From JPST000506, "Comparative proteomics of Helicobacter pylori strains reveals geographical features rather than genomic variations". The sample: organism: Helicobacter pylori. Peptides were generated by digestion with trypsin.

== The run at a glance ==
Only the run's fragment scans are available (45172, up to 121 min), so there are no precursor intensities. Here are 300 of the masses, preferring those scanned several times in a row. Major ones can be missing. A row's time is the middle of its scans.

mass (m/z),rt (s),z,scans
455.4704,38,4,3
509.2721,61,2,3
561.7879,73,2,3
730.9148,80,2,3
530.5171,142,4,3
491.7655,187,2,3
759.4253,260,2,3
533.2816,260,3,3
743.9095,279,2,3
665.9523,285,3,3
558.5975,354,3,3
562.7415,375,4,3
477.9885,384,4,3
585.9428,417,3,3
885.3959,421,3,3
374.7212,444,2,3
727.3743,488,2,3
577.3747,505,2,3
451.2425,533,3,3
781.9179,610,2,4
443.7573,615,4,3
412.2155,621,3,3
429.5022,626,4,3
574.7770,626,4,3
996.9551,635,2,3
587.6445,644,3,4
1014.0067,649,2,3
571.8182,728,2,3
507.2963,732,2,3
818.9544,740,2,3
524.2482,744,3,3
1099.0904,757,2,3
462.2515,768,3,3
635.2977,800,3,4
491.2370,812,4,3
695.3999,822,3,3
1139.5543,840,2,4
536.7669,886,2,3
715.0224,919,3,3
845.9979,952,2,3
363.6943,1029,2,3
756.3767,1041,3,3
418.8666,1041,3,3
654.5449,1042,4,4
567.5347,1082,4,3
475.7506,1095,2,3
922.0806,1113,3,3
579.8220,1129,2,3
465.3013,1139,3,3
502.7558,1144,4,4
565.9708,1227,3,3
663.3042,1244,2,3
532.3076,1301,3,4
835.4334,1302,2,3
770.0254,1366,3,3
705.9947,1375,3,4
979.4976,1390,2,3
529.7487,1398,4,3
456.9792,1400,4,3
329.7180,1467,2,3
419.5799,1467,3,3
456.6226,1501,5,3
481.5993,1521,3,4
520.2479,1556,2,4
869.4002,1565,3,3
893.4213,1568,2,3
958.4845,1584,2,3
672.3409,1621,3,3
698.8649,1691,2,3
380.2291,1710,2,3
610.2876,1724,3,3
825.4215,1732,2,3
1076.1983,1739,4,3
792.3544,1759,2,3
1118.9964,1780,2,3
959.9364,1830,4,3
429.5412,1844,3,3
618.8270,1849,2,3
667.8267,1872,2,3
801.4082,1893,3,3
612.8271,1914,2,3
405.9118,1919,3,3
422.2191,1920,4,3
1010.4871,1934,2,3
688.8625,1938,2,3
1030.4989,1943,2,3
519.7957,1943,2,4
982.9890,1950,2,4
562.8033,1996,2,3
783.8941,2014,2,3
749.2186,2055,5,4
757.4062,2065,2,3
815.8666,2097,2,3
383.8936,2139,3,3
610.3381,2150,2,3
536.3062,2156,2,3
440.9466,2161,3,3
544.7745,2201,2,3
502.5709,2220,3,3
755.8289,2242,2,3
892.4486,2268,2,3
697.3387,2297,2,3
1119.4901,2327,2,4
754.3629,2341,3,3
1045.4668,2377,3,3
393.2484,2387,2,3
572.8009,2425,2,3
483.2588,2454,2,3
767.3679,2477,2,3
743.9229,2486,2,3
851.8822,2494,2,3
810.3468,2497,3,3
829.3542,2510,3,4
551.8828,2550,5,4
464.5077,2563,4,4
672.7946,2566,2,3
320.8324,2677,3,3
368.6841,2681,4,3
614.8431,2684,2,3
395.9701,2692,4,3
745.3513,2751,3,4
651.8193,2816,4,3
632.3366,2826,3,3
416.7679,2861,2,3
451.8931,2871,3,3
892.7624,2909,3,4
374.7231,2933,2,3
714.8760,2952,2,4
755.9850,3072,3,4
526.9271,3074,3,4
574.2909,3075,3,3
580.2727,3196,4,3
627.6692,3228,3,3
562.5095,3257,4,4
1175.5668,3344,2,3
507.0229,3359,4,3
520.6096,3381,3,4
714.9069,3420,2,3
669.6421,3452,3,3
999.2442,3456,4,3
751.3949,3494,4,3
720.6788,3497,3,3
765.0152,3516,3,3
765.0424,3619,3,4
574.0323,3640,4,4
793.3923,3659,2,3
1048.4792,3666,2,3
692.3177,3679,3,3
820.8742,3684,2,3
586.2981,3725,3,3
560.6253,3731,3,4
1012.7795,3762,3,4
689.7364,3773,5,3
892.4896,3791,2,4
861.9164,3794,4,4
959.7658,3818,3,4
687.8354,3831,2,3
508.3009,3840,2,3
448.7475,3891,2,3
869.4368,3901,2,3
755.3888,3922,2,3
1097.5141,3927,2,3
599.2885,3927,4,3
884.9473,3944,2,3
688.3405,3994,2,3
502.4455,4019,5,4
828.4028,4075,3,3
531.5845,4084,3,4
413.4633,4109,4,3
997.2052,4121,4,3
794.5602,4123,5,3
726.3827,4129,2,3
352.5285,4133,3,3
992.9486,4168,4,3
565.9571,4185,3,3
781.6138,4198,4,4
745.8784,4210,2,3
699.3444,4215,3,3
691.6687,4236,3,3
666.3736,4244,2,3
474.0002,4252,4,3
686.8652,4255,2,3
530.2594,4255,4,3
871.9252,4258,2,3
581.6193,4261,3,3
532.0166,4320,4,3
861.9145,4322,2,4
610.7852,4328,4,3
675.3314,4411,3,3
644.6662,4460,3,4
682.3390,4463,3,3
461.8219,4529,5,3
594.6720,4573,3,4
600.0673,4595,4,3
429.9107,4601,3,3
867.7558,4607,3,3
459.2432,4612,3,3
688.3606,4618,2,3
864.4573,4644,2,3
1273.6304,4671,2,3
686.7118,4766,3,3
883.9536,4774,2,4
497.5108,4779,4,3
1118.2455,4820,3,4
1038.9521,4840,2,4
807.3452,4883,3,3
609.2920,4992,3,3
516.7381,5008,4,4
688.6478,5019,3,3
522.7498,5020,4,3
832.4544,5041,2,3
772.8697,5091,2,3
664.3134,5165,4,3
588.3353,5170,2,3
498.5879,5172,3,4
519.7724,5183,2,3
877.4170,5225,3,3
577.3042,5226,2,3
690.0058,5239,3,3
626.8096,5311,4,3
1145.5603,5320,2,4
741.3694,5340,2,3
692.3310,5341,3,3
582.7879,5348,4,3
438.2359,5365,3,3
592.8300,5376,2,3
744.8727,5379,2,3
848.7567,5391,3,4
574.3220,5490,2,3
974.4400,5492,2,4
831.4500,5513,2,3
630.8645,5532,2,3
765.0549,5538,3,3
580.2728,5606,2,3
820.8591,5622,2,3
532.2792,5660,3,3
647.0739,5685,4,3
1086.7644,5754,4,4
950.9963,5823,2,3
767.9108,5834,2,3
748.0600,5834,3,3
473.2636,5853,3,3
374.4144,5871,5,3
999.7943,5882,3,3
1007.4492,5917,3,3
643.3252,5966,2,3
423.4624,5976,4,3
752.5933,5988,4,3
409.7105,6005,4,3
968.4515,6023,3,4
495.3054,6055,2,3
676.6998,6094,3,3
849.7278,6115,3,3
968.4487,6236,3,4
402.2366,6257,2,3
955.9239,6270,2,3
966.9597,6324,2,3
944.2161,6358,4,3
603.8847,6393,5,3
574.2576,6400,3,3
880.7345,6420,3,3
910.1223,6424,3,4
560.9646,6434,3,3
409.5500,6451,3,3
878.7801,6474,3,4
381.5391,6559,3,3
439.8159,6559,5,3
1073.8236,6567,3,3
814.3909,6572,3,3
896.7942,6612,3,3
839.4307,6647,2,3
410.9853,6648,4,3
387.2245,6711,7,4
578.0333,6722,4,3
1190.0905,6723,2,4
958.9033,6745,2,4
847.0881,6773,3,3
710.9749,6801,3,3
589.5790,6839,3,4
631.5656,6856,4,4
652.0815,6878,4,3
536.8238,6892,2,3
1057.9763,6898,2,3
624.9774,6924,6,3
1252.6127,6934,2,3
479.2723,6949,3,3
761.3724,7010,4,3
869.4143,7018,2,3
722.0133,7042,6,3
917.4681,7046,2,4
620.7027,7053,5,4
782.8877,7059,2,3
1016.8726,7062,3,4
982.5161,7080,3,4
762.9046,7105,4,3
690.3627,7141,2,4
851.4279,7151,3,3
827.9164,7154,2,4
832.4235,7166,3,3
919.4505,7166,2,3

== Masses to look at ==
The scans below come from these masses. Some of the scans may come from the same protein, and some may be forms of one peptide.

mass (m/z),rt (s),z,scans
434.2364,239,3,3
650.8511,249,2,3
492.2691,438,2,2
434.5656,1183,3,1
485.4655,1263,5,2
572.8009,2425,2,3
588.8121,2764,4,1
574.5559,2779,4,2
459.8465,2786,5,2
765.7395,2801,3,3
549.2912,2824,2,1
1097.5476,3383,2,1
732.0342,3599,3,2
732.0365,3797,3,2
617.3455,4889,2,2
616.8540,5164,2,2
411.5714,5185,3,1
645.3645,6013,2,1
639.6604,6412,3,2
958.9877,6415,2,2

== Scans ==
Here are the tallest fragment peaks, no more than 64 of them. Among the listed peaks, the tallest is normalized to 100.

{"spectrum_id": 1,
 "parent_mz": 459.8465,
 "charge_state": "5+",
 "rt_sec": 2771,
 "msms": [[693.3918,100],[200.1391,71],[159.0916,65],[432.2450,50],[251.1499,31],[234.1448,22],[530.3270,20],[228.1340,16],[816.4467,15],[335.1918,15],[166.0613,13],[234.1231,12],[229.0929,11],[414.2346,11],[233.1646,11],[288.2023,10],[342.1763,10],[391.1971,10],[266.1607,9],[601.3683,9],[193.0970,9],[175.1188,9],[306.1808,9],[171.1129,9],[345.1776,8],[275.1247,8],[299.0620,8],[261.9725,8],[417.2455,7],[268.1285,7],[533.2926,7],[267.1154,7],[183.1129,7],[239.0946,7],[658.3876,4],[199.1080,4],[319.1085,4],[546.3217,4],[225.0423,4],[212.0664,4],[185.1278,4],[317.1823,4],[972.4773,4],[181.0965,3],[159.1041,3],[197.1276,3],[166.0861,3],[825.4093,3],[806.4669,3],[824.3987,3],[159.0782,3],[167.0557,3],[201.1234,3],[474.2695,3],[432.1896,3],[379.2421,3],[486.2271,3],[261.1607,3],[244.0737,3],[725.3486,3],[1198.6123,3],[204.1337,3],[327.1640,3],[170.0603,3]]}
Call: IHKPGYGVHNVFINWTPTSK
Conf.: probable, 90%
Source protein: Heme transporter BhuA (bhuA_1, A0AAD1DAA1)
Labelled peaks: y4 at 432.2450, b2 at 251.1499, y2 at 234.1448, y3 at 335.1918, y4-H2O at 414.2346, y5 at 533.2926, y3-H2O at 317.1823, int. NVFI at 474.2695, b3 at 379.2421
Likely interfering peptide: NIYLELR (2+, m/z 460.76): y1 at 175.1188, b2 at 228.1340, y2 at 288.2023, b3 at 391.1971, y3 at 417.2455, y4 at 530.3270, y5 at 693.3918

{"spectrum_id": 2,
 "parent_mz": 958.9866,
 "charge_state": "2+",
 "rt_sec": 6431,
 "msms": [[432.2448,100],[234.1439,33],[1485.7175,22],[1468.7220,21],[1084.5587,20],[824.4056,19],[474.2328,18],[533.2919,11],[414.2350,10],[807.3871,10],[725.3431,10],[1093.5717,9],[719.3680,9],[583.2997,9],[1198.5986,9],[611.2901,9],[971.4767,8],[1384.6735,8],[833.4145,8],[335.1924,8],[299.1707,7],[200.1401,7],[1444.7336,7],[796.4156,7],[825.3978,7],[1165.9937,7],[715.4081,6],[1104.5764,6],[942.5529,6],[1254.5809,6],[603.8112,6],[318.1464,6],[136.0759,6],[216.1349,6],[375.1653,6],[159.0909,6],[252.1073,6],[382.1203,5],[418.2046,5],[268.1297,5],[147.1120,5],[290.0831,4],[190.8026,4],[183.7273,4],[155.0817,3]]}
Against scan 1, the neutral mass is about 378.24 Da lighter. Recurring here: that scan's y2, y3, y4 and y5.
Call: PGYGVHNVFINWTPTSK
Conf.: secure, 99%
Source protein: Heme transporter BhuA (bhuA_1, A0AAD1DAA1)
Labelled peaks: y4 at 432.2448, y2 at 234.1439, b13 at 1485.7175, b13-NH3 at 1468.7220, b10 at 1084.5587, b8 at 824.4056, b5 at 474.2328, y5 at 533.2919, y4-H2O at 414.2350, b8-NH3 at 807.3871, b7 at 725.3431, y9 at 1093.5717, y6 at 719.3680, a6 at 583.2997, b11 at 1198.5986, b6 at 611.2901, b9 at 971.4767, b12 at 1384.6735, y7 at 833.4145, y3 at 335.1924, b3 at 318.1464, Imm-Y at 136.0759, y2-H2O at 216.1349, b4 at 375.1653, Imm-W at 159.0909, int. HN at 252.1073, y1 at 147.1120, b2 at 155.0817

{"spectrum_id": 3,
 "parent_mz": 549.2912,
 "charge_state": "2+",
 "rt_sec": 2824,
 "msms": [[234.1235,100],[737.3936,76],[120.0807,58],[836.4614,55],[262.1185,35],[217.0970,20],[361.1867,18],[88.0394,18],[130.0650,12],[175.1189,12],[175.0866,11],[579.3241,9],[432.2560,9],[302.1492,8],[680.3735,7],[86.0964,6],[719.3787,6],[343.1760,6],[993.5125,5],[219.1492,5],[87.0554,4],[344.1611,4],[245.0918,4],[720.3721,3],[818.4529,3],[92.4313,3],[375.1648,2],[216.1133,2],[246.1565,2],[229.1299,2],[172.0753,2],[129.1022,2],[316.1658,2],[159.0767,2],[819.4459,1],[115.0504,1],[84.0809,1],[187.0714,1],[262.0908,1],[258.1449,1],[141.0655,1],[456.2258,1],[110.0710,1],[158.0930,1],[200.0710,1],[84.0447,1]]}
Call: NFVGTFSVAR
Conf.: secure, 99%
Source protein: Heme transporter BhuA (bhuA_1, A0AAD1DAA1)
Labelled peaks: a2 at 234.1235, y7 at 737.3936, Imm-F at 120.0807, y8 at 836.4614, b2 at 262.1185, b3 at 361.1867, y1 at 175.1189, y5 at 579.3241, y4 at 432.2560, y6 at 680.3735, y7-H2O at 719.3787, b3-H2O at 343.1760, a1 at 87.0554, b3-NH3 at 344.1611, b2-NH3 at 245.0918, y7-NH3 at 720.3721, y8-H2O at 818.4529, y2 at 246.1565, y2-NH3 at 229.1299, int. GT at 159.0767, int. VGT at 258.1449, int. GT-H2O at 141.0655, y1-NH3 at 158.0930

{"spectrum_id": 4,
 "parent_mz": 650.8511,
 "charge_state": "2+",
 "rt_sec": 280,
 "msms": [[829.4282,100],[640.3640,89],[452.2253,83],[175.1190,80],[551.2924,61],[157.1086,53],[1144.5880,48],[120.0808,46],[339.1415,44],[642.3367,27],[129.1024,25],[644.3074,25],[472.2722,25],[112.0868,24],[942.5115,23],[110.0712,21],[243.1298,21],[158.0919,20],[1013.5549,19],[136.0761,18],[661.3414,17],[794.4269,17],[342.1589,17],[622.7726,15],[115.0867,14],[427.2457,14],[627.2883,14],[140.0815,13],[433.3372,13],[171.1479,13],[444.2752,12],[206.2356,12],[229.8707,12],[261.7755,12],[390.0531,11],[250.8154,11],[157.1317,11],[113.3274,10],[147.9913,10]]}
Call: RMALPAPGFNAR
Conf.: secure, 99%
Source protein: Heme transporter BhuA (bhuA_1, A0AAD1DAA1)
Labelled peaks: y8 at 829.4282, b6 at 640.3640, y1 at 175.1190, y1-H2O at 157.1086, y11 at 1144.5880, Imm-F at 120.0808, p-NH3++ at 642.3367, y6-NH3 at 644.3074, b4 at 472.2722, Imm-R-NH3 at 112.0868, y9 at 942.5115, y1-NH3 at 158.0919, y10 at 1013.5549, y6 at 661.3414, b8 at 794.4269, b3-NH3 at 342.1589, a4 at 444.2752

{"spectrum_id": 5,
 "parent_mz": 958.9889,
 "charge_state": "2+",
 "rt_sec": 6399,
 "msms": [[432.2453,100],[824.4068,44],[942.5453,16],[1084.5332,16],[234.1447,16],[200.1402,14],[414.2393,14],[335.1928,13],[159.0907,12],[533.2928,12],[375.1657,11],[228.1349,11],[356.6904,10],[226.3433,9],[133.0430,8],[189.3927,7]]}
The same precursor as scan 2. Shared peaks include scan 2's b4, b8, y2, y3, y4 and y5.
Call: PGYGVHNVFINWTPTSK
Conf.: probable, 90%
Source protein: Heme transporter BhuA (bhuA_1, A0AAD1DAA1)
Labelled peaks: y4 at 432.2453, b8 at 824.4068, y2 at 234.1447, int. IN-CO at 200.1402, y4-H2O at 414.2393, y3 at 335.1928, Imm-W at 159.0907, y5 at 533.2928, b4 at 375.1657, int. IN at 228.1349

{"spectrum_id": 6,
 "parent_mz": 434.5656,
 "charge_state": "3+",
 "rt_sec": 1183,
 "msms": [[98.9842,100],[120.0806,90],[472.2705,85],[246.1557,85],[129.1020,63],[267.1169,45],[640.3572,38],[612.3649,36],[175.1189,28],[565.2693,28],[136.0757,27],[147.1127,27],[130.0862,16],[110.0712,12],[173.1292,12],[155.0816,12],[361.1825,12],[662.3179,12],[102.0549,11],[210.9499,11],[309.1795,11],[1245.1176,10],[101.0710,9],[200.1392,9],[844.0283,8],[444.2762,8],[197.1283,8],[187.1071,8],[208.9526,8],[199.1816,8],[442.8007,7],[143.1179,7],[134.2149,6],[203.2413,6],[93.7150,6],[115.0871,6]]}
Relative to scan 4, the neutral mass is about 0.99 Da heavier. The peaks in common include that scan's b4, b6 and y1. Shifted by that mass: scan 4's y6 to 662.3179.
Call: RMALPAPGFN[Deamidated]AR
Conf.: secure, 99%
Source protein: Heme transporter BhuA (bhuA_1, A0AAD1DAA1)
Labelled peaks: Imm-F at 120.0806, b4 at 472.2705, y2 at 246.1557, b6 at 640.3572, a6 at 612.3649, y1 at 175.1189, y5 at 565.2693, int. PG at 155.0816, y3 at 361.1825, y6 at 662.3179, a4 at 444.2762

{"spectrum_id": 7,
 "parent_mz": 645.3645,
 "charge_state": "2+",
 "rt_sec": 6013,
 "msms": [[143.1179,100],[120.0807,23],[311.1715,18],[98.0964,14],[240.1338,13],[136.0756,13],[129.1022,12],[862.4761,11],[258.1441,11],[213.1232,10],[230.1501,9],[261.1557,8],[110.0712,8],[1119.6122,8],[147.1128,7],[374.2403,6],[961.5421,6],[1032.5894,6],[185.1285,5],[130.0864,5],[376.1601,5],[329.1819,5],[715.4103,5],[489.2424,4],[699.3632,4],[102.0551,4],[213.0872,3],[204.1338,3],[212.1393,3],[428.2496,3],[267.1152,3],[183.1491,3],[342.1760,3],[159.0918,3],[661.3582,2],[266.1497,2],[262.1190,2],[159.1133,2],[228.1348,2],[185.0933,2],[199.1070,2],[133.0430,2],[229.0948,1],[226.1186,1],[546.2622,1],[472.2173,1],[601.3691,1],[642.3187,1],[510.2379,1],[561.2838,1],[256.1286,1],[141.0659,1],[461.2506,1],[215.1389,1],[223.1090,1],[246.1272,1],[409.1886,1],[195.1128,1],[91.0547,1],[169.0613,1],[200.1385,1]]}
Call: [Carbamidomethyl]-ISAVFNNILNK
Conf.: probable, 85%
Source protein: Heme transporter BhuA (bhuA_1, A0AAD1DAA1)
Labelled peaks: a1 at 143.1179, Imm-F at 120.0807, b3-H2O at 311.1715, b2-H2O at 240.1338, y1-H2O at 129.1022, y7 at 862.4761, b2 at 258.1441, a2 at 230.1501, y2 at 261.1557, y10 at 1119.6122, y1 at 147.1128, y3 at 374.2403, y8 at 961.5421, y9 at 1032.5894, y1-NH3 at 130.0864, int. FNN at 376.1601, b3 at 329.1819, y6 at 715.4103, int. FNNI at 489.2424, b4 at 428.2496, int. NNI at 342.1760, int. FN at 262.1190, int. NI at 228.1348, int. NN at 229.0948, y5 at 601.3691, int. NI-CO at 200.1385

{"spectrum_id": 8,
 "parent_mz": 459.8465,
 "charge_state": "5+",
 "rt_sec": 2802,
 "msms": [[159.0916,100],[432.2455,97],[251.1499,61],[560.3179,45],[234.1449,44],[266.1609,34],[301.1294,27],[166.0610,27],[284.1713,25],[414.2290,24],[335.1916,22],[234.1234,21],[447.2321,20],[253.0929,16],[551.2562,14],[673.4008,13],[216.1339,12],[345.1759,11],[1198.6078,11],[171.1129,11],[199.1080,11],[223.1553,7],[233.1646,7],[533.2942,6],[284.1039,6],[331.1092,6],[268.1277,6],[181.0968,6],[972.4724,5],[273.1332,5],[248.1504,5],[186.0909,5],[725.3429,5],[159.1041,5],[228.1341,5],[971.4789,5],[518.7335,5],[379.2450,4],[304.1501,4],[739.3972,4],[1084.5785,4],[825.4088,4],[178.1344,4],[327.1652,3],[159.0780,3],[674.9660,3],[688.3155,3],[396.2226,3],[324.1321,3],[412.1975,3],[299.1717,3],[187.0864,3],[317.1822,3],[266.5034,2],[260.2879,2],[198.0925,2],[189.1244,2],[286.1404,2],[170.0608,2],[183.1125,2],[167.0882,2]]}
The same precursor as scan 1. The peaks in common include that scan's b2, b3, y2, y3, y4 and y5.
Call: IHKPGYGVHNVFINWTPTSK
Conf.: probable, 90%
Source protein: Heme transporter BhuA (bhuA_1, A0AAD1DAA1)
Labelled peaks: y4 at 432.2455, b2 at 251.1499, y2 at 234.1449, int. HK at 266.1609, int. NW at 301.1294, y3 at 335.1916, y2-H2O at 216.1339, int. TP-CO at 171.1129, int. TP at 199.1080, a2 at 223.1553, y5 at 533.2942, int. PTS-H2O at 268.1277, int. TP-H2O at 181.0968, int. NW-CO at 273.1332, int. IN at 228.1341, b3 at 379.2450, y3-H2O at 317.1822, int. PTS at 286.1404
Likely interfering peptide: HDALNHSFNMLLYHK (4+, m/z 460.73): b2 at 253.0929, y2 at 284.1713, b3 at 324.1321, y3 at 447.2321, b5 at 551.2562, y4 at 560.3179, y5 at 673.4008, b6 at 688.3155

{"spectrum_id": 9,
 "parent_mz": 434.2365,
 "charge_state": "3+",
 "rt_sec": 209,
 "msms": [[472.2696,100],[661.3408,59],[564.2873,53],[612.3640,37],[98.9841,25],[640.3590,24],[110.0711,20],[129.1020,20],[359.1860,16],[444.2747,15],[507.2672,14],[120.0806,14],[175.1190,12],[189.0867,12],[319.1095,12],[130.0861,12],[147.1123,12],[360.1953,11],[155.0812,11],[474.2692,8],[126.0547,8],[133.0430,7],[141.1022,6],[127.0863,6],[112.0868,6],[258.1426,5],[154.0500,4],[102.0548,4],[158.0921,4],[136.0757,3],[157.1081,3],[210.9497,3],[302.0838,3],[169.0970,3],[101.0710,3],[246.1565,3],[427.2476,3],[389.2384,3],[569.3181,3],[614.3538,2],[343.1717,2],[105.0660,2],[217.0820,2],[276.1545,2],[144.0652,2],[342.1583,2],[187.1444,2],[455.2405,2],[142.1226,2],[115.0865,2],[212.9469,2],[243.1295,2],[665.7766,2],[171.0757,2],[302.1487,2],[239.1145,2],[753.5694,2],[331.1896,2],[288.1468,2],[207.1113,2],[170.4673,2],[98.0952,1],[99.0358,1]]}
Same neutral mass as scan 4, at another charge. Recurring here: that scan's b4, b6, y1 and y6.
Call: RMALPAPGFNAR
Conf.: secure, 99%
Source protein: Heme transporter BhuA (bhuA_1, A0AAD1DAA1)
Labelled peaks: b4 at 472.2696, y6 at 661.3408, y5 at 564.2873, a6 at 612.3640, b6 at 640.3590, b3 at 359.1860, a4 at 444.2747, y4 at 507.2672, Imm-F at 120.0806, y1 at 175.1190, y3 at 360.1953, int. PG at 155.0812, int. PA-CO at 141.1022, int. PG-CO at 127.0863, Imm-R-NH3 at 112.0868, y1-NH3 at 158.0921, y1-H2O at 157.1081, int. PA at 169.0970, y2 at 246.1565, b5 at 569.3181, y3-NH3 at 343.1717, b3-NH3 at 342.1583, b4-NH3 at 455.2405, int. PGF at 302.1487, a3 at 331.1896, b2 at 288.1468

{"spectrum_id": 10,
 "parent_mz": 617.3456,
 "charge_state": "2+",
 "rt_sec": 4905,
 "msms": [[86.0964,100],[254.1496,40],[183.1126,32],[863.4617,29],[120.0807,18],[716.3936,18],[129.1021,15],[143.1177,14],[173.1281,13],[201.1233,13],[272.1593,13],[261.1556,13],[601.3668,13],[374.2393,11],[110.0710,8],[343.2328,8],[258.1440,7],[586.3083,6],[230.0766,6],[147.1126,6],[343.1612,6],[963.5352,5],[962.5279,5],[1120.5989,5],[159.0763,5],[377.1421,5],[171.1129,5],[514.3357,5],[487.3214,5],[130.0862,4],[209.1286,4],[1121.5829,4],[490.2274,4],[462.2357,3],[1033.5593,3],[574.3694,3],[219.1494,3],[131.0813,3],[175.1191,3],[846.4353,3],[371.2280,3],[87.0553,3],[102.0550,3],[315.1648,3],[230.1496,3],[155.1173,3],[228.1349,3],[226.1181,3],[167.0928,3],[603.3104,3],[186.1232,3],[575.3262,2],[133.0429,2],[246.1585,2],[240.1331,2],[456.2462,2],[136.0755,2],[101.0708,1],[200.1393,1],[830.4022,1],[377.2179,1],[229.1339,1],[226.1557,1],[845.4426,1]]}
Relative to scan 7, the neutral mass is about 56.04 Da lighter. Recurring here: scan 7's y1, y2, y3 and y5.
Call: ISAVFN[Deamidated]NILNK
Conf.: probable, 95%
Source protein: Heme transporter BhuA (bhuA_1, A0AAD1DAA1)
Labelled peaks: Imm-L/I at 86.0964, b3-H2O at 254.1496, b2-H2O at 183.1126, y7 at 863.4617, Imm-F at 120.0807, y6 at 716.3936, y1-H2O at 129.1021, int. AV-CO at 143.1177, a2 at 173.1281, b2 at 201.1233, b3 at 272.1593, y2 at 261.1556, y5 at 601.3668, y3 at 374.2393, a4 at 343.2328, int. SAV at 258.1440, int. N[Deamidated]N at 230.0766, y1 at 147.1126, int. N[Deamidated]NI at 343.1612, y8 isotope at 963.5352, y8 at 962.5279, y10 at 1120.5989, int. SA at 159.0763, int. FN[Deamidated]N at 377.1421, int. AV at 171.1129, y4 at 487.3214, y1-NH3 at 130.0862, int. FN[Deamidated]NI at 490.2274, y9 at 1033.5593, int. SA-CO at 131.0813, y7-NH3 at 846.4353, b4 at 371.2280, Imm-N at 87.0553, int. NI at 228.1349, int. SAV-H2O at 240.1331, int. N[Deamidated]NIL at 456.2462, int. NI-CO at 200.1393

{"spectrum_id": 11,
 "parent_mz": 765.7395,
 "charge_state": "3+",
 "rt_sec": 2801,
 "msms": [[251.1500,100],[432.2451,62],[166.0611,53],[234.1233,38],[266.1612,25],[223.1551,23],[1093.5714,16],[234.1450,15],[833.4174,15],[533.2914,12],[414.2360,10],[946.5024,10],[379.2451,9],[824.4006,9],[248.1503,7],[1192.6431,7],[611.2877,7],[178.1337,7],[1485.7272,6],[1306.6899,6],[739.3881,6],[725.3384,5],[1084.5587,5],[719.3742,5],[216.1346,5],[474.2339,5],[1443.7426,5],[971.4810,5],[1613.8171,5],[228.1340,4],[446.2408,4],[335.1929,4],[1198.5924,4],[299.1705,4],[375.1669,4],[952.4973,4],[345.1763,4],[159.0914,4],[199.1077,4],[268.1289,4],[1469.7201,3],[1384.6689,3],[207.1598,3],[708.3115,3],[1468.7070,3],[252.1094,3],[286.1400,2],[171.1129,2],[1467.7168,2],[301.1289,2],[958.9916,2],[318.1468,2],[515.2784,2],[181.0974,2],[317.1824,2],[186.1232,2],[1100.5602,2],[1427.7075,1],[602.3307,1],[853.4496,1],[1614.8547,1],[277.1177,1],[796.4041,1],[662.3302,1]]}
The same neutral mass as scan 1, in a different charge state. Shared peaks include that scan's b2, b3, y2, y3, y4 and y5.
Call: IHKPGYGVHNVFINWTPTSK
Conf.: secure, 99%
Source protein: Heme transporter BhuA (bhuA_1, A0AAD1DAA1)
Labelled peaks: b2 at 251.1500, y4 at 432.2451, int. HK at 266.1612, a2 at 223.1551, y9 at 1093.5714, y2 at 234.1450, y7 at 833.4174, y5 at 533.2914, y4-H2O at 414.2360, y8 at 946.5024, b3 at 379.2451, y10 at 1192.6431, y11 at 1306.6899, y6 at 719.3742, y2-H2O at 216.1346, int. PGYGV at 474.2339, y12 at 1443.7426, int. IN at 228.1340, int. KPGY at 446.2408, y3 at 335.1929, int. PGYG at 375.1669, y3-H2O++ at 159.0914, int. TP at 199.1077, int. PTS-H2O at 268.1289, int. HN at 252.1094, int. PTS at 286.1400, int. TP-CO at 171.1129, int. NW at 301.1289, y17++ at 958.9916, int. PGY at 318.1468, y5-H2O at 515.2784, int. TP-H2O at 181.0974, y3-H2O at 317.1824

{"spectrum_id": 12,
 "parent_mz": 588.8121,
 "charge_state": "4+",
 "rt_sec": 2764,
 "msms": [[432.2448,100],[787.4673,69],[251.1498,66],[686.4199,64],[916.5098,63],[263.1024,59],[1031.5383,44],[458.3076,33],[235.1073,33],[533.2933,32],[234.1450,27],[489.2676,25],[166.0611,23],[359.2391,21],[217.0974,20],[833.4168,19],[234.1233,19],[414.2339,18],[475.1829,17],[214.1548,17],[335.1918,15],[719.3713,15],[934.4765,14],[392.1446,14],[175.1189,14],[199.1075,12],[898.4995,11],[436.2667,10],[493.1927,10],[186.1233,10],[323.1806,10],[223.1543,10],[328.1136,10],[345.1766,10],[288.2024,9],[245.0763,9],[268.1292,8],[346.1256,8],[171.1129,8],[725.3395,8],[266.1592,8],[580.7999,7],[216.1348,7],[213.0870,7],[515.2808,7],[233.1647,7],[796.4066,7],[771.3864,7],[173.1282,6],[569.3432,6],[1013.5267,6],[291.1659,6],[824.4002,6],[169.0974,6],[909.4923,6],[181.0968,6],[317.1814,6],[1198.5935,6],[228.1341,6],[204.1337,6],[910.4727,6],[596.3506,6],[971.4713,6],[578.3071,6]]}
Compared with scan 11, the neutral mass is about 57.02 Da heavier. The peaks in common include scan 11's b2, y2, y3, y4, y5, y6 and y7. Moved by the same mass: that scan's b3 to 436.2667.
Call: IHK[Carbamidomethyl]PGYGVHNVFINWTPTSK
Conf.: favoured, 65%
Could also be: [Carbamidomethyl]-IHKPGYGVHNVFINWTPTSK, outside chance, 5%
Source protein: Heme transporter BhuA (bhuA_1, A0AAD1DAA1), if the peptide is right
Labelled peaks for the first candidate: y4 at 432.2448, b2 at 251.1498, y5 at 533.2933, y2 at 234.1450, y7 at 833.4168, y4-H2O at 414.2339, y3 at 335.1918, y6 at 719.3713, b3 at 436.2667, a2 at 223.1543, b10++ at 580.7999, y2-H2O at 216.1348, y5-H2O at 515.2808, b8 at 909.4923, y3-H2O at 317.1814, b15++ at 910.4727

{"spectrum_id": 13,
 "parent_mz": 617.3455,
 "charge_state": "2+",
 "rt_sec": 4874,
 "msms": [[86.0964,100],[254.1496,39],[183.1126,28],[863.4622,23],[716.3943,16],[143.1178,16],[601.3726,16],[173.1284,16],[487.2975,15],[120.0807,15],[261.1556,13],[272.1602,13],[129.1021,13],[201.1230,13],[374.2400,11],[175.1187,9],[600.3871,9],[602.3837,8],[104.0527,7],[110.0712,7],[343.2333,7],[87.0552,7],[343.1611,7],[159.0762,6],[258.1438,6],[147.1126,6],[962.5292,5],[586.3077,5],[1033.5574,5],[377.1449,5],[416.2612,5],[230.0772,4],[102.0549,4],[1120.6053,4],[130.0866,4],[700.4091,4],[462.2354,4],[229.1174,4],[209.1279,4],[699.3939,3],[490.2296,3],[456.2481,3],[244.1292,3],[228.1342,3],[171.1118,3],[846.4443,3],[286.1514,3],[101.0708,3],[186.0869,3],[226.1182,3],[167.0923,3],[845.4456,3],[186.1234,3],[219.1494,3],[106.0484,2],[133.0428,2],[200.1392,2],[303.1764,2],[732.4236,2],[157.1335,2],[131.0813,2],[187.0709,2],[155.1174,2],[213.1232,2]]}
Same precursor as scan 10. Shared peaks include scan 10's y1, y2, y3, y5, y6, y7, y8 and y10.
Call: ISAVFN[Deamidated]NILNK
Conf.: probable, 90%
Could also be: ISAVFNN[Deamidated]ILNK, outside chance, 5%
Source protein: Heme transporter BhuA (bhuA_1, A0AAD1DAA1)
Labelled peaks for the first candidate: Imm-L/I at 86.0964, b3-H2O at 254.1496, b2-H2O at 183.1126, y7 at 863.4622, y6 at 716.3943, int. AV-CO at 143.1178, y5 at 601.3726, a2 at 173.1284, Imm-F at 120.0807, y2 at 261.1556, b3 at 272.1602, y1-H2O at 129.1021, b2 at 201.1230, y3 at 374.2400, Imm-N at 87.0552, int. N[Deamidated]NI at 343.1611, int. SA at 159.0762, int. SAV at 258.1438, y1 at 147.1126, y8 at 962.5292, int. FN[Deamidated]N at 377.1449, int. N[Deamidated]N at 230.0772, y10 at 1120.6053, y1-NH3 at 130.0866, int. FN[Deamidated]NI at 490.2296, int. N[Deamidated]NIL at 456.2481, y2-NH3 at 244.1292, int. NI at 228.1342, int. AV at 171.1118, int. NI-CO at 200.1392, int. SA-CO at 131.0813

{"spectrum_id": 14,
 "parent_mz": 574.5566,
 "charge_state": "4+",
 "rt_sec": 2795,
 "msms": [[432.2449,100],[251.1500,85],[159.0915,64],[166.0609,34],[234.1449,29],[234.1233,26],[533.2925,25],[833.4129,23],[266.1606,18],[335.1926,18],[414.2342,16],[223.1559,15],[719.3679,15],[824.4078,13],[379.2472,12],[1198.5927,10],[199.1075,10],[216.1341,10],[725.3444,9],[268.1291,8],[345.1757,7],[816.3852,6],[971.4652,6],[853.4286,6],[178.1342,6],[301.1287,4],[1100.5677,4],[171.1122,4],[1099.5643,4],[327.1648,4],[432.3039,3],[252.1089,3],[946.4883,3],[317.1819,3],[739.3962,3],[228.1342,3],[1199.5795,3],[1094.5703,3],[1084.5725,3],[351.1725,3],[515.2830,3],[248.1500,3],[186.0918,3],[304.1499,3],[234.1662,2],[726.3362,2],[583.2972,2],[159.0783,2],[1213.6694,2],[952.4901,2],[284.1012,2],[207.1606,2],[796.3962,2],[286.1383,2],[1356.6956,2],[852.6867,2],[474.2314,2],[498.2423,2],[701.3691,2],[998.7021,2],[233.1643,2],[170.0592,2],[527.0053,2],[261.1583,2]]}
The same neutral mass as scan 11, in a different charge state and at about the same time. Recurring here: scan 11's b2, b3, y2, y3, y4, y5, y6 and y7.
Call: IHKPGYGVHNVFINWTPTSK
Conf.: probable, 90%
Source protein: Heme transporter BhuA (bhuA_1, A0AAD1DAA1)
Labelled peaks: y4 at 432.2449, b2 at 251.1500, y2 at 234.1449, y5 at 533.2925, y7 at 833.4129, int. HK at 266.1606, y3 at 335.1926, y4-H2O at 414.2342, a2 at 223.1559, y6 at 719.3679, b3 at 379.2472, int. TP at 199.1075, y2-H2O at 216.1341, int. PTS-H2O at 268.1291, y7-NH3 at 816.3852, int. NW at 301.1287, int. TP-CO at 171.1122, int. HN at 252.1089, y3-H2O at 317.1819, int. IN at 228.1342, y5-H2O at 515.2830, int. PTS at 286.1383, int. PGYGV at 474.2314, int. HNVF at 498.2423, int. FI-CO at 233.1643, int. FI at 261.1583

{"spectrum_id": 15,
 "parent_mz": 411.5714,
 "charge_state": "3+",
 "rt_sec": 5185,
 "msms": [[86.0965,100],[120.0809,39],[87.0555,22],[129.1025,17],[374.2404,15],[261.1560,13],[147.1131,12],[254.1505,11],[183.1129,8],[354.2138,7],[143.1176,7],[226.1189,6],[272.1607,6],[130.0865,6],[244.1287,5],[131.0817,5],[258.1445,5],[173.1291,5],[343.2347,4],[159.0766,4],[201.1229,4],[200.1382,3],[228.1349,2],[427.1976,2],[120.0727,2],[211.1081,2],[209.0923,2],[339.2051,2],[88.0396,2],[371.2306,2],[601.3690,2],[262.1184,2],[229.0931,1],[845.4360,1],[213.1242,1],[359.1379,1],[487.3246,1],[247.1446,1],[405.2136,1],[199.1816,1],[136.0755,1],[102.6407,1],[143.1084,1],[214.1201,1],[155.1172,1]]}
Relative to scan 7, the neutral mass is about 57.02 Da lighter. Shared peaks include that scan's y1, y2, y3 and y5. Shifted by that mass: scan 7's b2 to 201.1229, b3 to 272.1607, b4 to 371.2306.
Call: ISAVFNNILNK
Conf.: secure, 99%
Source protein: Heme transporter BhuA (bhuA_1, A0AAD1DAA1)
Labelled peaks: Imm-L/I at 86.0965, Imm-F at 120.0809, Imm-N at 87.0555, y1-H2O at 129.1025, y3 at 374.2404, y2 at 261.1560, y1 at 147.1131, b3-H2O at 254.1505, b2-H2O at 183.1129, b3 at 272.1607, y1-NH3 at 130.0865, y2-NH3 at 244.1287, y2++ at 131.0817, int. SAV at 258.1445, a2 at 173.1291, a4 at 343.2347, int. SA at 159.0766, b2 at 201.1229, int. NI-CO at 200.1382, int. NI at 228.1349, b4 at 371.2306, y5 at 601.3690, int. FN at 262.1184, int. NN at 229.0931, y4 at 487.3246, int. VF at 247.1446, int. SAVF at 405.2136

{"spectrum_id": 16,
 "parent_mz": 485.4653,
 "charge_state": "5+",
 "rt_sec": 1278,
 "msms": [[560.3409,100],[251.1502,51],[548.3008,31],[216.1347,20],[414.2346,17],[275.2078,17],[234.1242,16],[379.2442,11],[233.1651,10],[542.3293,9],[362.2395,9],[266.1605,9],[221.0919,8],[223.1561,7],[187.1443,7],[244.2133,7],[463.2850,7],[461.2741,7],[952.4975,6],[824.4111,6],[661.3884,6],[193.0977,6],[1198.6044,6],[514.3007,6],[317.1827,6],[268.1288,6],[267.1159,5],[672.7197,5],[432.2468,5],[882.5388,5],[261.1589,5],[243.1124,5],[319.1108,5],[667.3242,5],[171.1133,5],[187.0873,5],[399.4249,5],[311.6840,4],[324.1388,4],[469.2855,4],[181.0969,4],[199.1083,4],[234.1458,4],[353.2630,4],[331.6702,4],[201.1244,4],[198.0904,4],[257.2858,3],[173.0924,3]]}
Compared with scan 14, this peptide measures about 128.09 Da heavier. Recurring here: that scan's b2 and b3. Moved by the same mass: scan 14's y2 to 362.2395 (y3 here), y3 to 463.2850 (y4 here), y4 to 560.3409 (y5 here), y5 to 661.3884 (y6 here).
Call: IHKPGYGVHNVFINWTPTSKK
Conf.: probable, 90%
Source protein: Heme transporter BhuA (bhuA_1, A0AAD1DAA1)
Labelled peaks: y5 at 560.3409, b2 at 251.1502, int. SK at 216.1347, int. PTSK at 414.2346, y2 at 275.2078, b3 at 379.2442, int. FI-CO at 233.1651, y5-H2O at 542.3293, y3 at 362.2395, int. HK at 266.1605, int. GY at 221.0919, a2 at 223.1561, y4 at 463.2850, y6 at 661.3884, int. GY-CO at 193.0977, int. TSK at 317.1827, int. FI at 261.1589, int. TP-CO at 171.1133, int. TP-H2O at 181.0969, int. TP at 199.1083

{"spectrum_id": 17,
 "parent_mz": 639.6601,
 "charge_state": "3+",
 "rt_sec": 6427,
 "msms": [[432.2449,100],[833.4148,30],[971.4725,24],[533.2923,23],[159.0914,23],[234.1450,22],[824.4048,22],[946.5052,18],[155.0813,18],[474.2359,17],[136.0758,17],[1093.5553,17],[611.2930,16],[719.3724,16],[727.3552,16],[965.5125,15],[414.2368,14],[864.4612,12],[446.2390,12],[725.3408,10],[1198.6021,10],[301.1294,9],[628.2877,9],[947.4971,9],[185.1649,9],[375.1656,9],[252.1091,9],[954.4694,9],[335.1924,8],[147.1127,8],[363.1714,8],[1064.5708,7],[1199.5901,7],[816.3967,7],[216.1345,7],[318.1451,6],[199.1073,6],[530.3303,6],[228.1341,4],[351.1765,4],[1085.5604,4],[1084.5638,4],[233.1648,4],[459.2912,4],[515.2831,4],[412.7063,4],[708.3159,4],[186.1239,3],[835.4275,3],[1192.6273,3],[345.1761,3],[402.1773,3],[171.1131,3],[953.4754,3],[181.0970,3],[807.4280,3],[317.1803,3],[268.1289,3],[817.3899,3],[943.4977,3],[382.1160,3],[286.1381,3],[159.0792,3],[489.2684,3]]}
Same neutral mass as scan 2, at another charge and at about the same time. Recurring here: scan 2's b11, y1, y2, y3, y4, y5, y6 and y7.
Call: PGYGVHNVFINWTPTSK
Conf.: secure, 99%
Source protein: Heme transporter BhuA (bhuA_1, A0AAD1DAA1)
Labelled peaks: y4 at 432.2449, y7 at 833.4148, b9 at 971.4725, y5 at 533.2923, Imm-W at 159.0914, y2 at 234.1450, b8 at 824.4048, y8 at 946.5052, b2 at 155.0813, b5 at 474.2359, Imm-Y at 136.0758, b6 at 611.2930, y6 at 719.3724, y4-H2O at 414.2368, a5 at 446.2390, b7 at 725.3408, b11 at 1198.6021, int. NW at 301.1294, b4 at 375.1656, int. HN at 252.1091, y3 at 335.1924, y1 at 147.1127, b7++ at 363.1714, y2-H2O at 216.1345, b3 at 318.1451, int. TP at 199.1073, int. IN at 228.1341, int. VHN at 351.1765, b10 isotope at 1085.5604, b10 at 1084.5638, y5-H2O at 515.2831, b8++ at 412.7063, b7-NH3 at 708.3159, y10 at 1192.6273, int. NWT at 402.1773, int. TP-CO at 171.1131, int. TP-H2O at 181.0970, y3-H2O at 317.1803, int. PTS-H2O at 268.1289, int. PTS at 286.1381

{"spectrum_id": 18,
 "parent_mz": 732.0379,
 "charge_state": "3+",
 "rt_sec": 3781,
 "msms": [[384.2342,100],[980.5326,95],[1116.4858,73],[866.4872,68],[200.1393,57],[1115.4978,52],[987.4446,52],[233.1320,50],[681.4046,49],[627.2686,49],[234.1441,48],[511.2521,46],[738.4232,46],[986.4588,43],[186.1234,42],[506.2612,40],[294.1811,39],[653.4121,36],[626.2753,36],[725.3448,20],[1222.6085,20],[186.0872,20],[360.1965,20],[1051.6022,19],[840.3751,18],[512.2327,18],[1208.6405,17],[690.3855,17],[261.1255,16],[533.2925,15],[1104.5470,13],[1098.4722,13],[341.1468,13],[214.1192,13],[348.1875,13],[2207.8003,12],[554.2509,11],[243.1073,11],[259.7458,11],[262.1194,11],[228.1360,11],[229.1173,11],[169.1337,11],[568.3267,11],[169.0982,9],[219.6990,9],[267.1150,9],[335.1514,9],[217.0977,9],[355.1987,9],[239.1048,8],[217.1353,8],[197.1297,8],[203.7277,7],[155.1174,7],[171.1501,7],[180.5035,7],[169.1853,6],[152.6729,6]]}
Call: NLRPSIGQNVEFNVDYNSK
Conf.: secure, 99%
Source protein: Heme transporter BhuA (bhuA_1, A0AAD1DAA1)
Labelled peaks: b3 at 384.2342, b9 at 980.5326, b8 at 866.4872, a2 at 200.1393, y9 at 1115.4978, b6 at 681.4046, y2 at 234.1441, y4 at 511.2521, b7 at 738.4232, y8 at 986.4588, int. NV-CO at 186.1234, a6 at 653.4121, y5 at 626.2753, y6 at 725.3448, int. GQ at 186.0872, b11 at 1208.6405, y9-NH3 at 1098.4722, int. NV at 214.1192, y3 at 348.1875, int. QN at 243.1073, int. FN at 262.1194, b2 at 228.1360, int. VE at 229.1173, b5 at 568.3267, int. PSIG at 355.1987

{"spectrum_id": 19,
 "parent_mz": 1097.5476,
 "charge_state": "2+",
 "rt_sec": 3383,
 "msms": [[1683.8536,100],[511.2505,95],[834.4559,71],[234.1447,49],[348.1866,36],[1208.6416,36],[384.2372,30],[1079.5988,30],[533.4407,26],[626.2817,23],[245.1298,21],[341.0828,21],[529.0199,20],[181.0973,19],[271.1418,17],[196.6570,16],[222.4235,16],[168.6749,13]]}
The same neutral mass as scan 18, in a different charge state, but 7 min earlier. Shared peaks include that scan's b3, b11, y2, y3, y4 and y5.
Call: NLRPSIGQNVEFNVDYNSK
Conf.: probable, 90%
Source protein: Heme transporter BhuA (bhuA_1, A0AAD1DAA1)
Labelled peaks: b15 at 1683.8536, y4 at 511.2505, y2 at 234.1447, y3 at 348.1866, b11 at 1208.6416, b3 at 384.2372, b10 at 1079.5988, y5 at 626.2817

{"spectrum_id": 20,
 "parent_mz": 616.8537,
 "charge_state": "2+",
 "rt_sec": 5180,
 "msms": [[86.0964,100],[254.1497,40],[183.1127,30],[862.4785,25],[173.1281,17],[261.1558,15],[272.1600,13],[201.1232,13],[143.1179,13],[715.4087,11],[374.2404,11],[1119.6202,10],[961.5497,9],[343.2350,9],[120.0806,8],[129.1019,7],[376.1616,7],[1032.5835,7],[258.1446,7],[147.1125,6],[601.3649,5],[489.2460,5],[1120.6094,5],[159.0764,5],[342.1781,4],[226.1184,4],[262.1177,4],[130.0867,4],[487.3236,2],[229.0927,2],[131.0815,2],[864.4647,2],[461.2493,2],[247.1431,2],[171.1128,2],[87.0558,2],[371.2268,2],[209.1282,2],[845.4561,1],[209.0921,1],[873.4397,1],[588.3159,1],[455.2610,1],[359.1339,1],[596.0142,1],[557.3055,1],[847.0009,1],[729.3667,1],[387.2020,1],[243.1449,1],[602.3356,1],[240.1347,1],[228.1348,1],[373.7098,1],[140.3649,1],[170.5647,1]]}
Same neutral mass as scan 15, in a different charge state and at about the same time. The peaks in common include scan 15's b2, b3, b4, y1, y2, y3, y4 and y5.
Call: ISAVFNNILNK
Conf.: secure, 99%
Source protein: Heme transporter BhuA (bhuA_1, A0AAD1DAA1)
Labelled peaks: Imm-L/I at 86.0964, b3-H2O at 254.1497, b2-H2O at 183.1127, y7 at 862.4785, a2 at 173.1281, y2 at 261.1558, b3 at 272.1600, b2 at 201.1232, int. AV-CO at 143.1179, y6 at 715.4087, y3 at 374.2404, y10 at 1119.6202, y8 at 961.5497, a4 at 343.2350, Imm-F at 120.0806, y1-H2O at 129.1019, int. FNN at 376.1616, y9 at 1032.5835, int. SAV at 258.1446, y1 at 147.1125, y5 at 601.3649, int. FNNI at 489.2460, int. SA at 159.0764, int. NNI at 342.1781, int. FN at 262.1177, y1-NH3 at 130.0867, y4 at 487.3236, int. NN at 229.0927, int. SA-CO at 131.0815, int. VF at 247.1431, int. AV at 171.1128, Imm-N at 87.0558, b4 at 371.2268, y7-NH3 at 845.4561, int. NNIL at 455.2610, y2-H2O at 243.1449, int. SAV-H2O at 240.1347, int. NI at 228.1348

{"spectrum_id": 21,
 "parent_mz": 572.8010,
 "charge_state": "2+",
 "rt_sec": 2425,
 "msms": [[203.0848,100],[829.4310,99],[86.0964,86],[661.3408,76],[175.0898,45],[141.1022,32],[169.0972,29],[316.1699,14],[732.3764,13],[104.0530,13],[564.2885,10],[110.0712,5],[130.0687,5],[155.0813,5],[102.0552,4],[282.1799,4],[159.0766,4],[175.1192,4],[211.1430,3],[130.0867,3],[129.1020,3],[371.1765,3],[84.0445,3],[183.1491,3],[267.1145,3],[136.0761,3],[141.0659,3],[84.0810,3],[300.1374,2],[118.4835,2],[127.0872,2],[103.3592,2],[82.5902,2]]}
Relative to scan 4, this peptide measures about 156.10 Da lighter. Shared peaks include scan 4's y1, y6 and y8. Moved by the same mass: that scan's b4 to 316.1699 (b3 here).
Call: MALPAPGFNAR
Conf.: secure, 99%
Source protein: Heme transporter BhuA (bhuA_1, A0AAD1DAA1)
Labelled peaks: b2 at 203.0848, y8 at 829.4310, Imm-L/I at 86.0964, y6 at 661.3408, a2 at 175.0898, int. PA-CO at 141.1022, int. PA at 169.0972, b3 at 316.1699, y7 at 732.3764, Imm-M at 104.0530, y5 at 564.2885, int. PG at 155.0813, int. ALP at 282.1799, y1 at 175.1192, int. LP at 211.1430, int. LP-CO at 183.1491, int. PG-CO at 127.0872

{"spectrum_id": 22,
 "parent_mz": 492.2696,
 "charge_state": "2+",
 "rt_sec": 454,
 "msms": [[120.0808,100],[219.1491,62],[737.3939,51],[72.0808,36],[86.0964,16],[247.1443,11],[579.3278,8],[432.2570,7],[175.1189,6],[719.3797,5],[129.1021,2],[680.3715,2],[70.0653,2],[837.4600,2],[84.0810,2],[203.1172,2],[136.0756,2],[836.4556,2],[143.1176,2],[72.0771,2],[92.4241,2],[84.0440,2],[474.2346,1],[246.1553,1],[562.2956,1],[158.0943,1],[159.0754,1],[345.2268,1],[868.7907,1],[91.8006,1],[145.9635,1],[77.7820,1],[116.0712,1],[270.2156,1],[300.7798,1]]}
Relative to scan 3, the neutral mass is about 114.04 Da lighter. Recurring here: that scan's y1, y2, y4, y5, y6, y7 and y8. Shifted by that mass: scan 3's b3 to 247.1443 (b2 here).
Call: FVGTFSVAR
Conf.: secure, 99%
Source protein: Heme transporter BhuA (bhuA_1, A0AAD1DAA1)
Labelled peaks: Imm-F at 120.0808, a2 at 219.1491, y7 at 737.3939, Imm-V at 72.0808, b2 at 247.1443, y5 at 579.3278, y4 at 432.2570, y1 at 175.1189, y7-H2O at 719.3797, y6 at 680.3715, y8 at 836.4556, y2 at 246.1553, y5-NH3 at 562.2956, y1-NH3 at 158.0943, int. GT at 159.0754, y3 at 345.2268

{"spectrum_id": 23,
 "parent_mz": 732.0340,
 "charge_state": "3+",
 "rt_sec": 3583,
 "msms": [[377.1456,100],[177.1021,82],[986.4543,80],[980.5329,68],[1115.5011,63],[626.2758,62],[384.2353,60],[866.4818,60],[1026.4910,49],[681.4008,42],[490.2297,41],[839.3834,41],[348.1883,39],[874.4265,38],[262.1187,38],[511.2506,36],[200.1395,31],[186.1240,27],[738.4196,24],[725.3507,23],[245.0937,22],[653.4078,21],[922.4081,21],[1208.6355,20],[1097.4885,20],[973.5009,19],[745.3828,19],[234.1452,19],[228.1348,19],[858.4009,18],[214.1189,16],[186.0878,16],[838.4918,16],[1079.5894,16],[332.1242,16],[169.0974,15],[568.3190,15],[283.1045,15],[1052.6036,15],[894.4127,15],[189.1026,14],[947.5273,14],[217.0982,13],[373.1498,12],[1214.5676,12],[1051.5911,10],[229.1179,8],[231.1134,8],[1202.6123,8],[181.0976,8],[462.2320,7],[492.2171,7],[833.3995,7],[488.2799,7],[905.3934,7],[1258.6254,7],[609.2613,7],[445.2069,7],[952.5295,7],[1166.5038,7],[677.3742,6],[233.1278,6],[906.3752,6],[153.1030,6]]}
The same neutral mass as scan 19, in a different charge state, but 3 min later. The peaks in common include scan 19's b3, b10, b11, y2, y3, y4 and y5.
Call: NLRPSIGQNVEFNVDYNSK
Conf.: secure, 99%
Source protein: Heme transporter BhuA (bhuA_1, A0AAD1DAA1)
Labelled peaks: y8 at 986.4543, b9 at 980.5329, y9 at 1115.5011, y5 at 626.2758, b3 at 384.2353, b8 at 866.4818, b6 at 681.4008, int. NVEF at 490.2297, y7 at 839.3834, y3 at 348.1883, int. FN at 262.1187, y4 at 511.2506, a2 at 200.1395, int. NV-CO at 186.1240, b7 at 738.4196, y6 at 725.3507, a6 at 653.4078, b11 at 1208.6355, y9-H2O at 1097.4885, y2 at 234.1452, b2 at 228.1348, int. NV at 214.1189, int. GQ at 186.0878, a8 at 838.4918, b10 at 1079.5894, b5 at 568.3190, y10 at 1214.5676, int. VE at 229.1179, y5-NH3 at 609.2613, a9 at 952.5295

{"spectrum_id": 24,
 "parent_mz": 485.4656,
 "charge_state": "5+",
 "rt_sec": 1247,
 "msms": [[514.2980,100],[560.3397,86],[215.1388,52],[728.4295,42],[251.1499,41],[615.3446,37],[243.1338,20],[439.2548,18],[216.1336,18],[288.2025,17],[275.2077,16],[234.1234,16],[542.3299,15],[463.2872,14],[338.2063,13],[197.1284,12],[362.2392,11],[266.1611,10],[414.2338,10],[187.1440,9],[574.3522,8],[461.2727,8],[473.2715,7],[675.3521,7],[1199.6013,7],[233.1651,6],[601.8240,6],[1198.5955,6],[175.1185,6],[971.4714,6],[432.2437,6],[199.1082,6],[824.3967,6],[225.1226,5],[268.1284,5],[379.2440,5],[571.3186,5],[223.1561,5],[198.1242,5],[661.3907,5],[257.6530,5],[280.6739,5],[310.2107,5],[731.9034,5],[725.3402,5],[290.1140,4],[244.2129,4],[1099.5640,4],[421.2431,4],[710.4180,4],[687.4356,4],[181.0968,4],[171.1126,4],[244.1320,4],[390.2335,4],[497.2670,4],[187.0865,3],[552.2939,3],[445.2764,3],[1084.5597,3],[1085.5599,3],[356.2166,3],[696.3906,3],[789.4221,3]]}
The same precursor as scan 16. The peaks in common include that scan's b2, b3, y2, y3, y4, y5 and y6.
Call: IHKPGYGVHNVFINWTPTSKK
Conf.: secure, 99%
Source protein: Heme transporter BhuA (bhuA_1, A0AAD1DAA1)
Labelled peaks: y5 at 560.3397, b2 at 251.1499, y2 at 275.2077, y5-H2O at 542.3299, y4 at 463.2872, y3 at 362.2392, int. PTSK at 414.2338, b12++ at 675.3521, b11++ at 601.8240, b3 at 379.2440, a2 at 223.1561, y6 at 661.3907, y5++ at 280.6739, b13++ at 731.9034, b10++ at 552.2939, y4-H2O at 445.2764, b10-H2O at 1085.5599

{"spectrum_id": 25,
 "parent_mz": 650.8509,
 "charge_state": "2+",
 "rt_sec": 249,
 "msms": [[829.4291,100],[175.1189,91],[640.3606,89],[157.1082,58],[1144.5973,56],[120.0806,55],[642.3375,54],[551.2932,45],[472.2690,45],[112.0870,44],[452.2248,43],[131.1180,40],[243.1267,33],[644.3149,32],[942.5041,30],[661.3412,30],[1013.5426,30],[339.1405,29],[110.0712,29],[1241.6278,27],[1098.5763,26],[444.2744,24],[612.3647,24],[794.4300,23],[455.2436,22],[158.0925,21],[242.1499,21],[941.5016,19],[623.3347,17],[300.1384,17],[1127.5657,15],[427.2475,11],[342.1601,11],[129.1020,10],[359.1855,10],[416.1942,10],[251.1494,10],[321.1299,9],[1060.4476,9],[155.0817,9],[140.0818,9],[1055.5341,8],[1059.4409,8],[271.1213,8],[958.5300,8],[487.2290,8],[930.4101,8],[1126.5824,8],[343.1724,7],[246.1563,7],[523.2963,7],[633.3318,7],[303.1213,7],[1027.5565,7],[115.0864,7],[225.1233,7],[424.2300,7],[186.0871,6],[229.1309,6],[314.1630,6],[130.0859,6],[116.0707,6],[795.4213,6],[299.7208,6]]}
Same precursor as scan 4. Recurring here: that scan's b6, b8, y1, y6, y8, y9, y10 and y11.
Call: RMALPAPGFNAR
Conf.: secure, 99%
Source protein: Heme transporter BhuA (bhuA_1, A0AAD1DAA1)
Labelled peaks: y8 at 829.4291, y1 at 175.1189, b6 at 640.3606, y1-H2O at 157.1082, y11 at 1144.5973, Imm-F at 120.0806, p-NH3++ at 642.3375, b4 at 472.2690, Imm-R-NH3 at 112.0870, y6-NH3 at 644.3149, y9 at 942.5041, y6 at 661.3412, y10 at 1013.5426, a4 at 444.2744, a6 at 612.3647, b8 at 794.4300, b4-NH3 at 455.2436, y1-NH3 at 158.0925, b9 at 941.5016, b6-NH3 at 623.3347, y11-NH3 at 1127.5657, b3-NH3 at 342.1601, b3 at 359.1855, int. PGFN at 416.1942, int. PG at 155.0817, b10 at 1055.5341, b2-NH3 at 271.1213, int. PGFNA at 487.2290, b11 at 1126.5824, y3-NH3 at 343.1724, y2 at 246.1563, int. NA at 186.0871, y2-NH3 at 229.1309

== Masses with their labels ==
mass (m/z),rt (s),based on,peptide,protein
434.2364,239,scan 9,RMALPAPGFNAR,Heme transporter BhuA (A0AAD1DAA1)
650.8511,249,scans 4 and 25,RMALPAPGFNAR,Heme transporter BhuA (A0AAD1DAA1)
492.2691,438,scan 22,FVGTFSVAR,Heme transporter BhuA (A0AAD1DAA1)
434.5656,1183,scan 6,RMALPAPGFN[Deamidated]AR,Heme transporter BhuA (A0AAD1DAA1)
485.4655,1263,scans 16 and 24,IHKPGYGVHNVFINWTPTSKK,Heme transporter BhuA (A0AAD1DAA1)
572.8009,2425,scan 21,MALPAPGFNAR,Heme transporter BhuA (A0AAD1DAA1)
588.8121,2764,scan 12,IHK[Carbamidomethyl]PGYGVHNVFINWTPTSK (uncertain),"Heme transporter BhuA (A0AAD1DAA1), if the peptide is right"
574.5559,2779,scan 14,IHKPGYGVHNVFINWTPTSK,Heme transporter BhuA (A0AAD1DAA1)
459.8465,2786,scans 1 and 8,IHKPGYGVHNVFINWTPTSK,Heme transporter BhuA (A0AAD1DAA1)
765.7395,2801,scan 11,IHKPGYGVHNVFINWTPTSK,Heme transporter BhuA (A0AAD1DAA1)
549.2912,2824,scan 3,NFVGTFSVAR,Heme transporter BhuA (A0AAD1DAA1)
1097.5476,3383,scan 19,NLRPSIGQNVEFNVDYNSK,Heme transporter BhuA (A0AAD1DAA1)
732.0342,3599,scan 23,NLRPSIGQNVEFNVDYNSK,Heme transporter BhuA (A0AAD1DAA1)
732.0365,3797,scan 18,NLRPSIGQNVEFNVDYNSK,Heme transporter BhuA (A0AAD1DAA1)
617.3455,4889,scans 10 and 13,ISAVFN[Deamidated]NILNK,Heme transporter BhuA (A0AAD1DAA1)
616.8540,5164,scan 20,ISAVFNNILNK,Heme transporter BhuA (A0AAD1DAA1)
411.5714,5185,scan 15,ISAVFNNILNK,Heme transporter BhuA (A0AAD1DAA1)
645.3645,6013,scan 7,[Carbamidomethyl]-ISAVFNNILNK,Heme transporter BhuA (A0AAD1DAA1)
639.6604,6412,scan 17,PGYGVHNVFINWTPTSK,Heme transporter BhuA (A0AAD1DAA1)
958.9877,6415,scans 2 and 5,PGYGVHNVFINWTPTSK,Heme transporter BhuA (A0AAD1DAA1)

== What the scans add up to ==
- Scans 1, 2, 3, 4, 5, 6, 7, 8, 9, 10, 11, 13, 14, 15, 16, 17, 18, 19, 20, 21, 22, 23, 24 and 25: 9 peptides of Heme transporter BhuA (bhuA_1, A0AAD1DAA1). These scans cover residues 630-648, 708-717, 783-803, 809-819 and 845-856 of its 863 residues. Scan 12 may belong here too.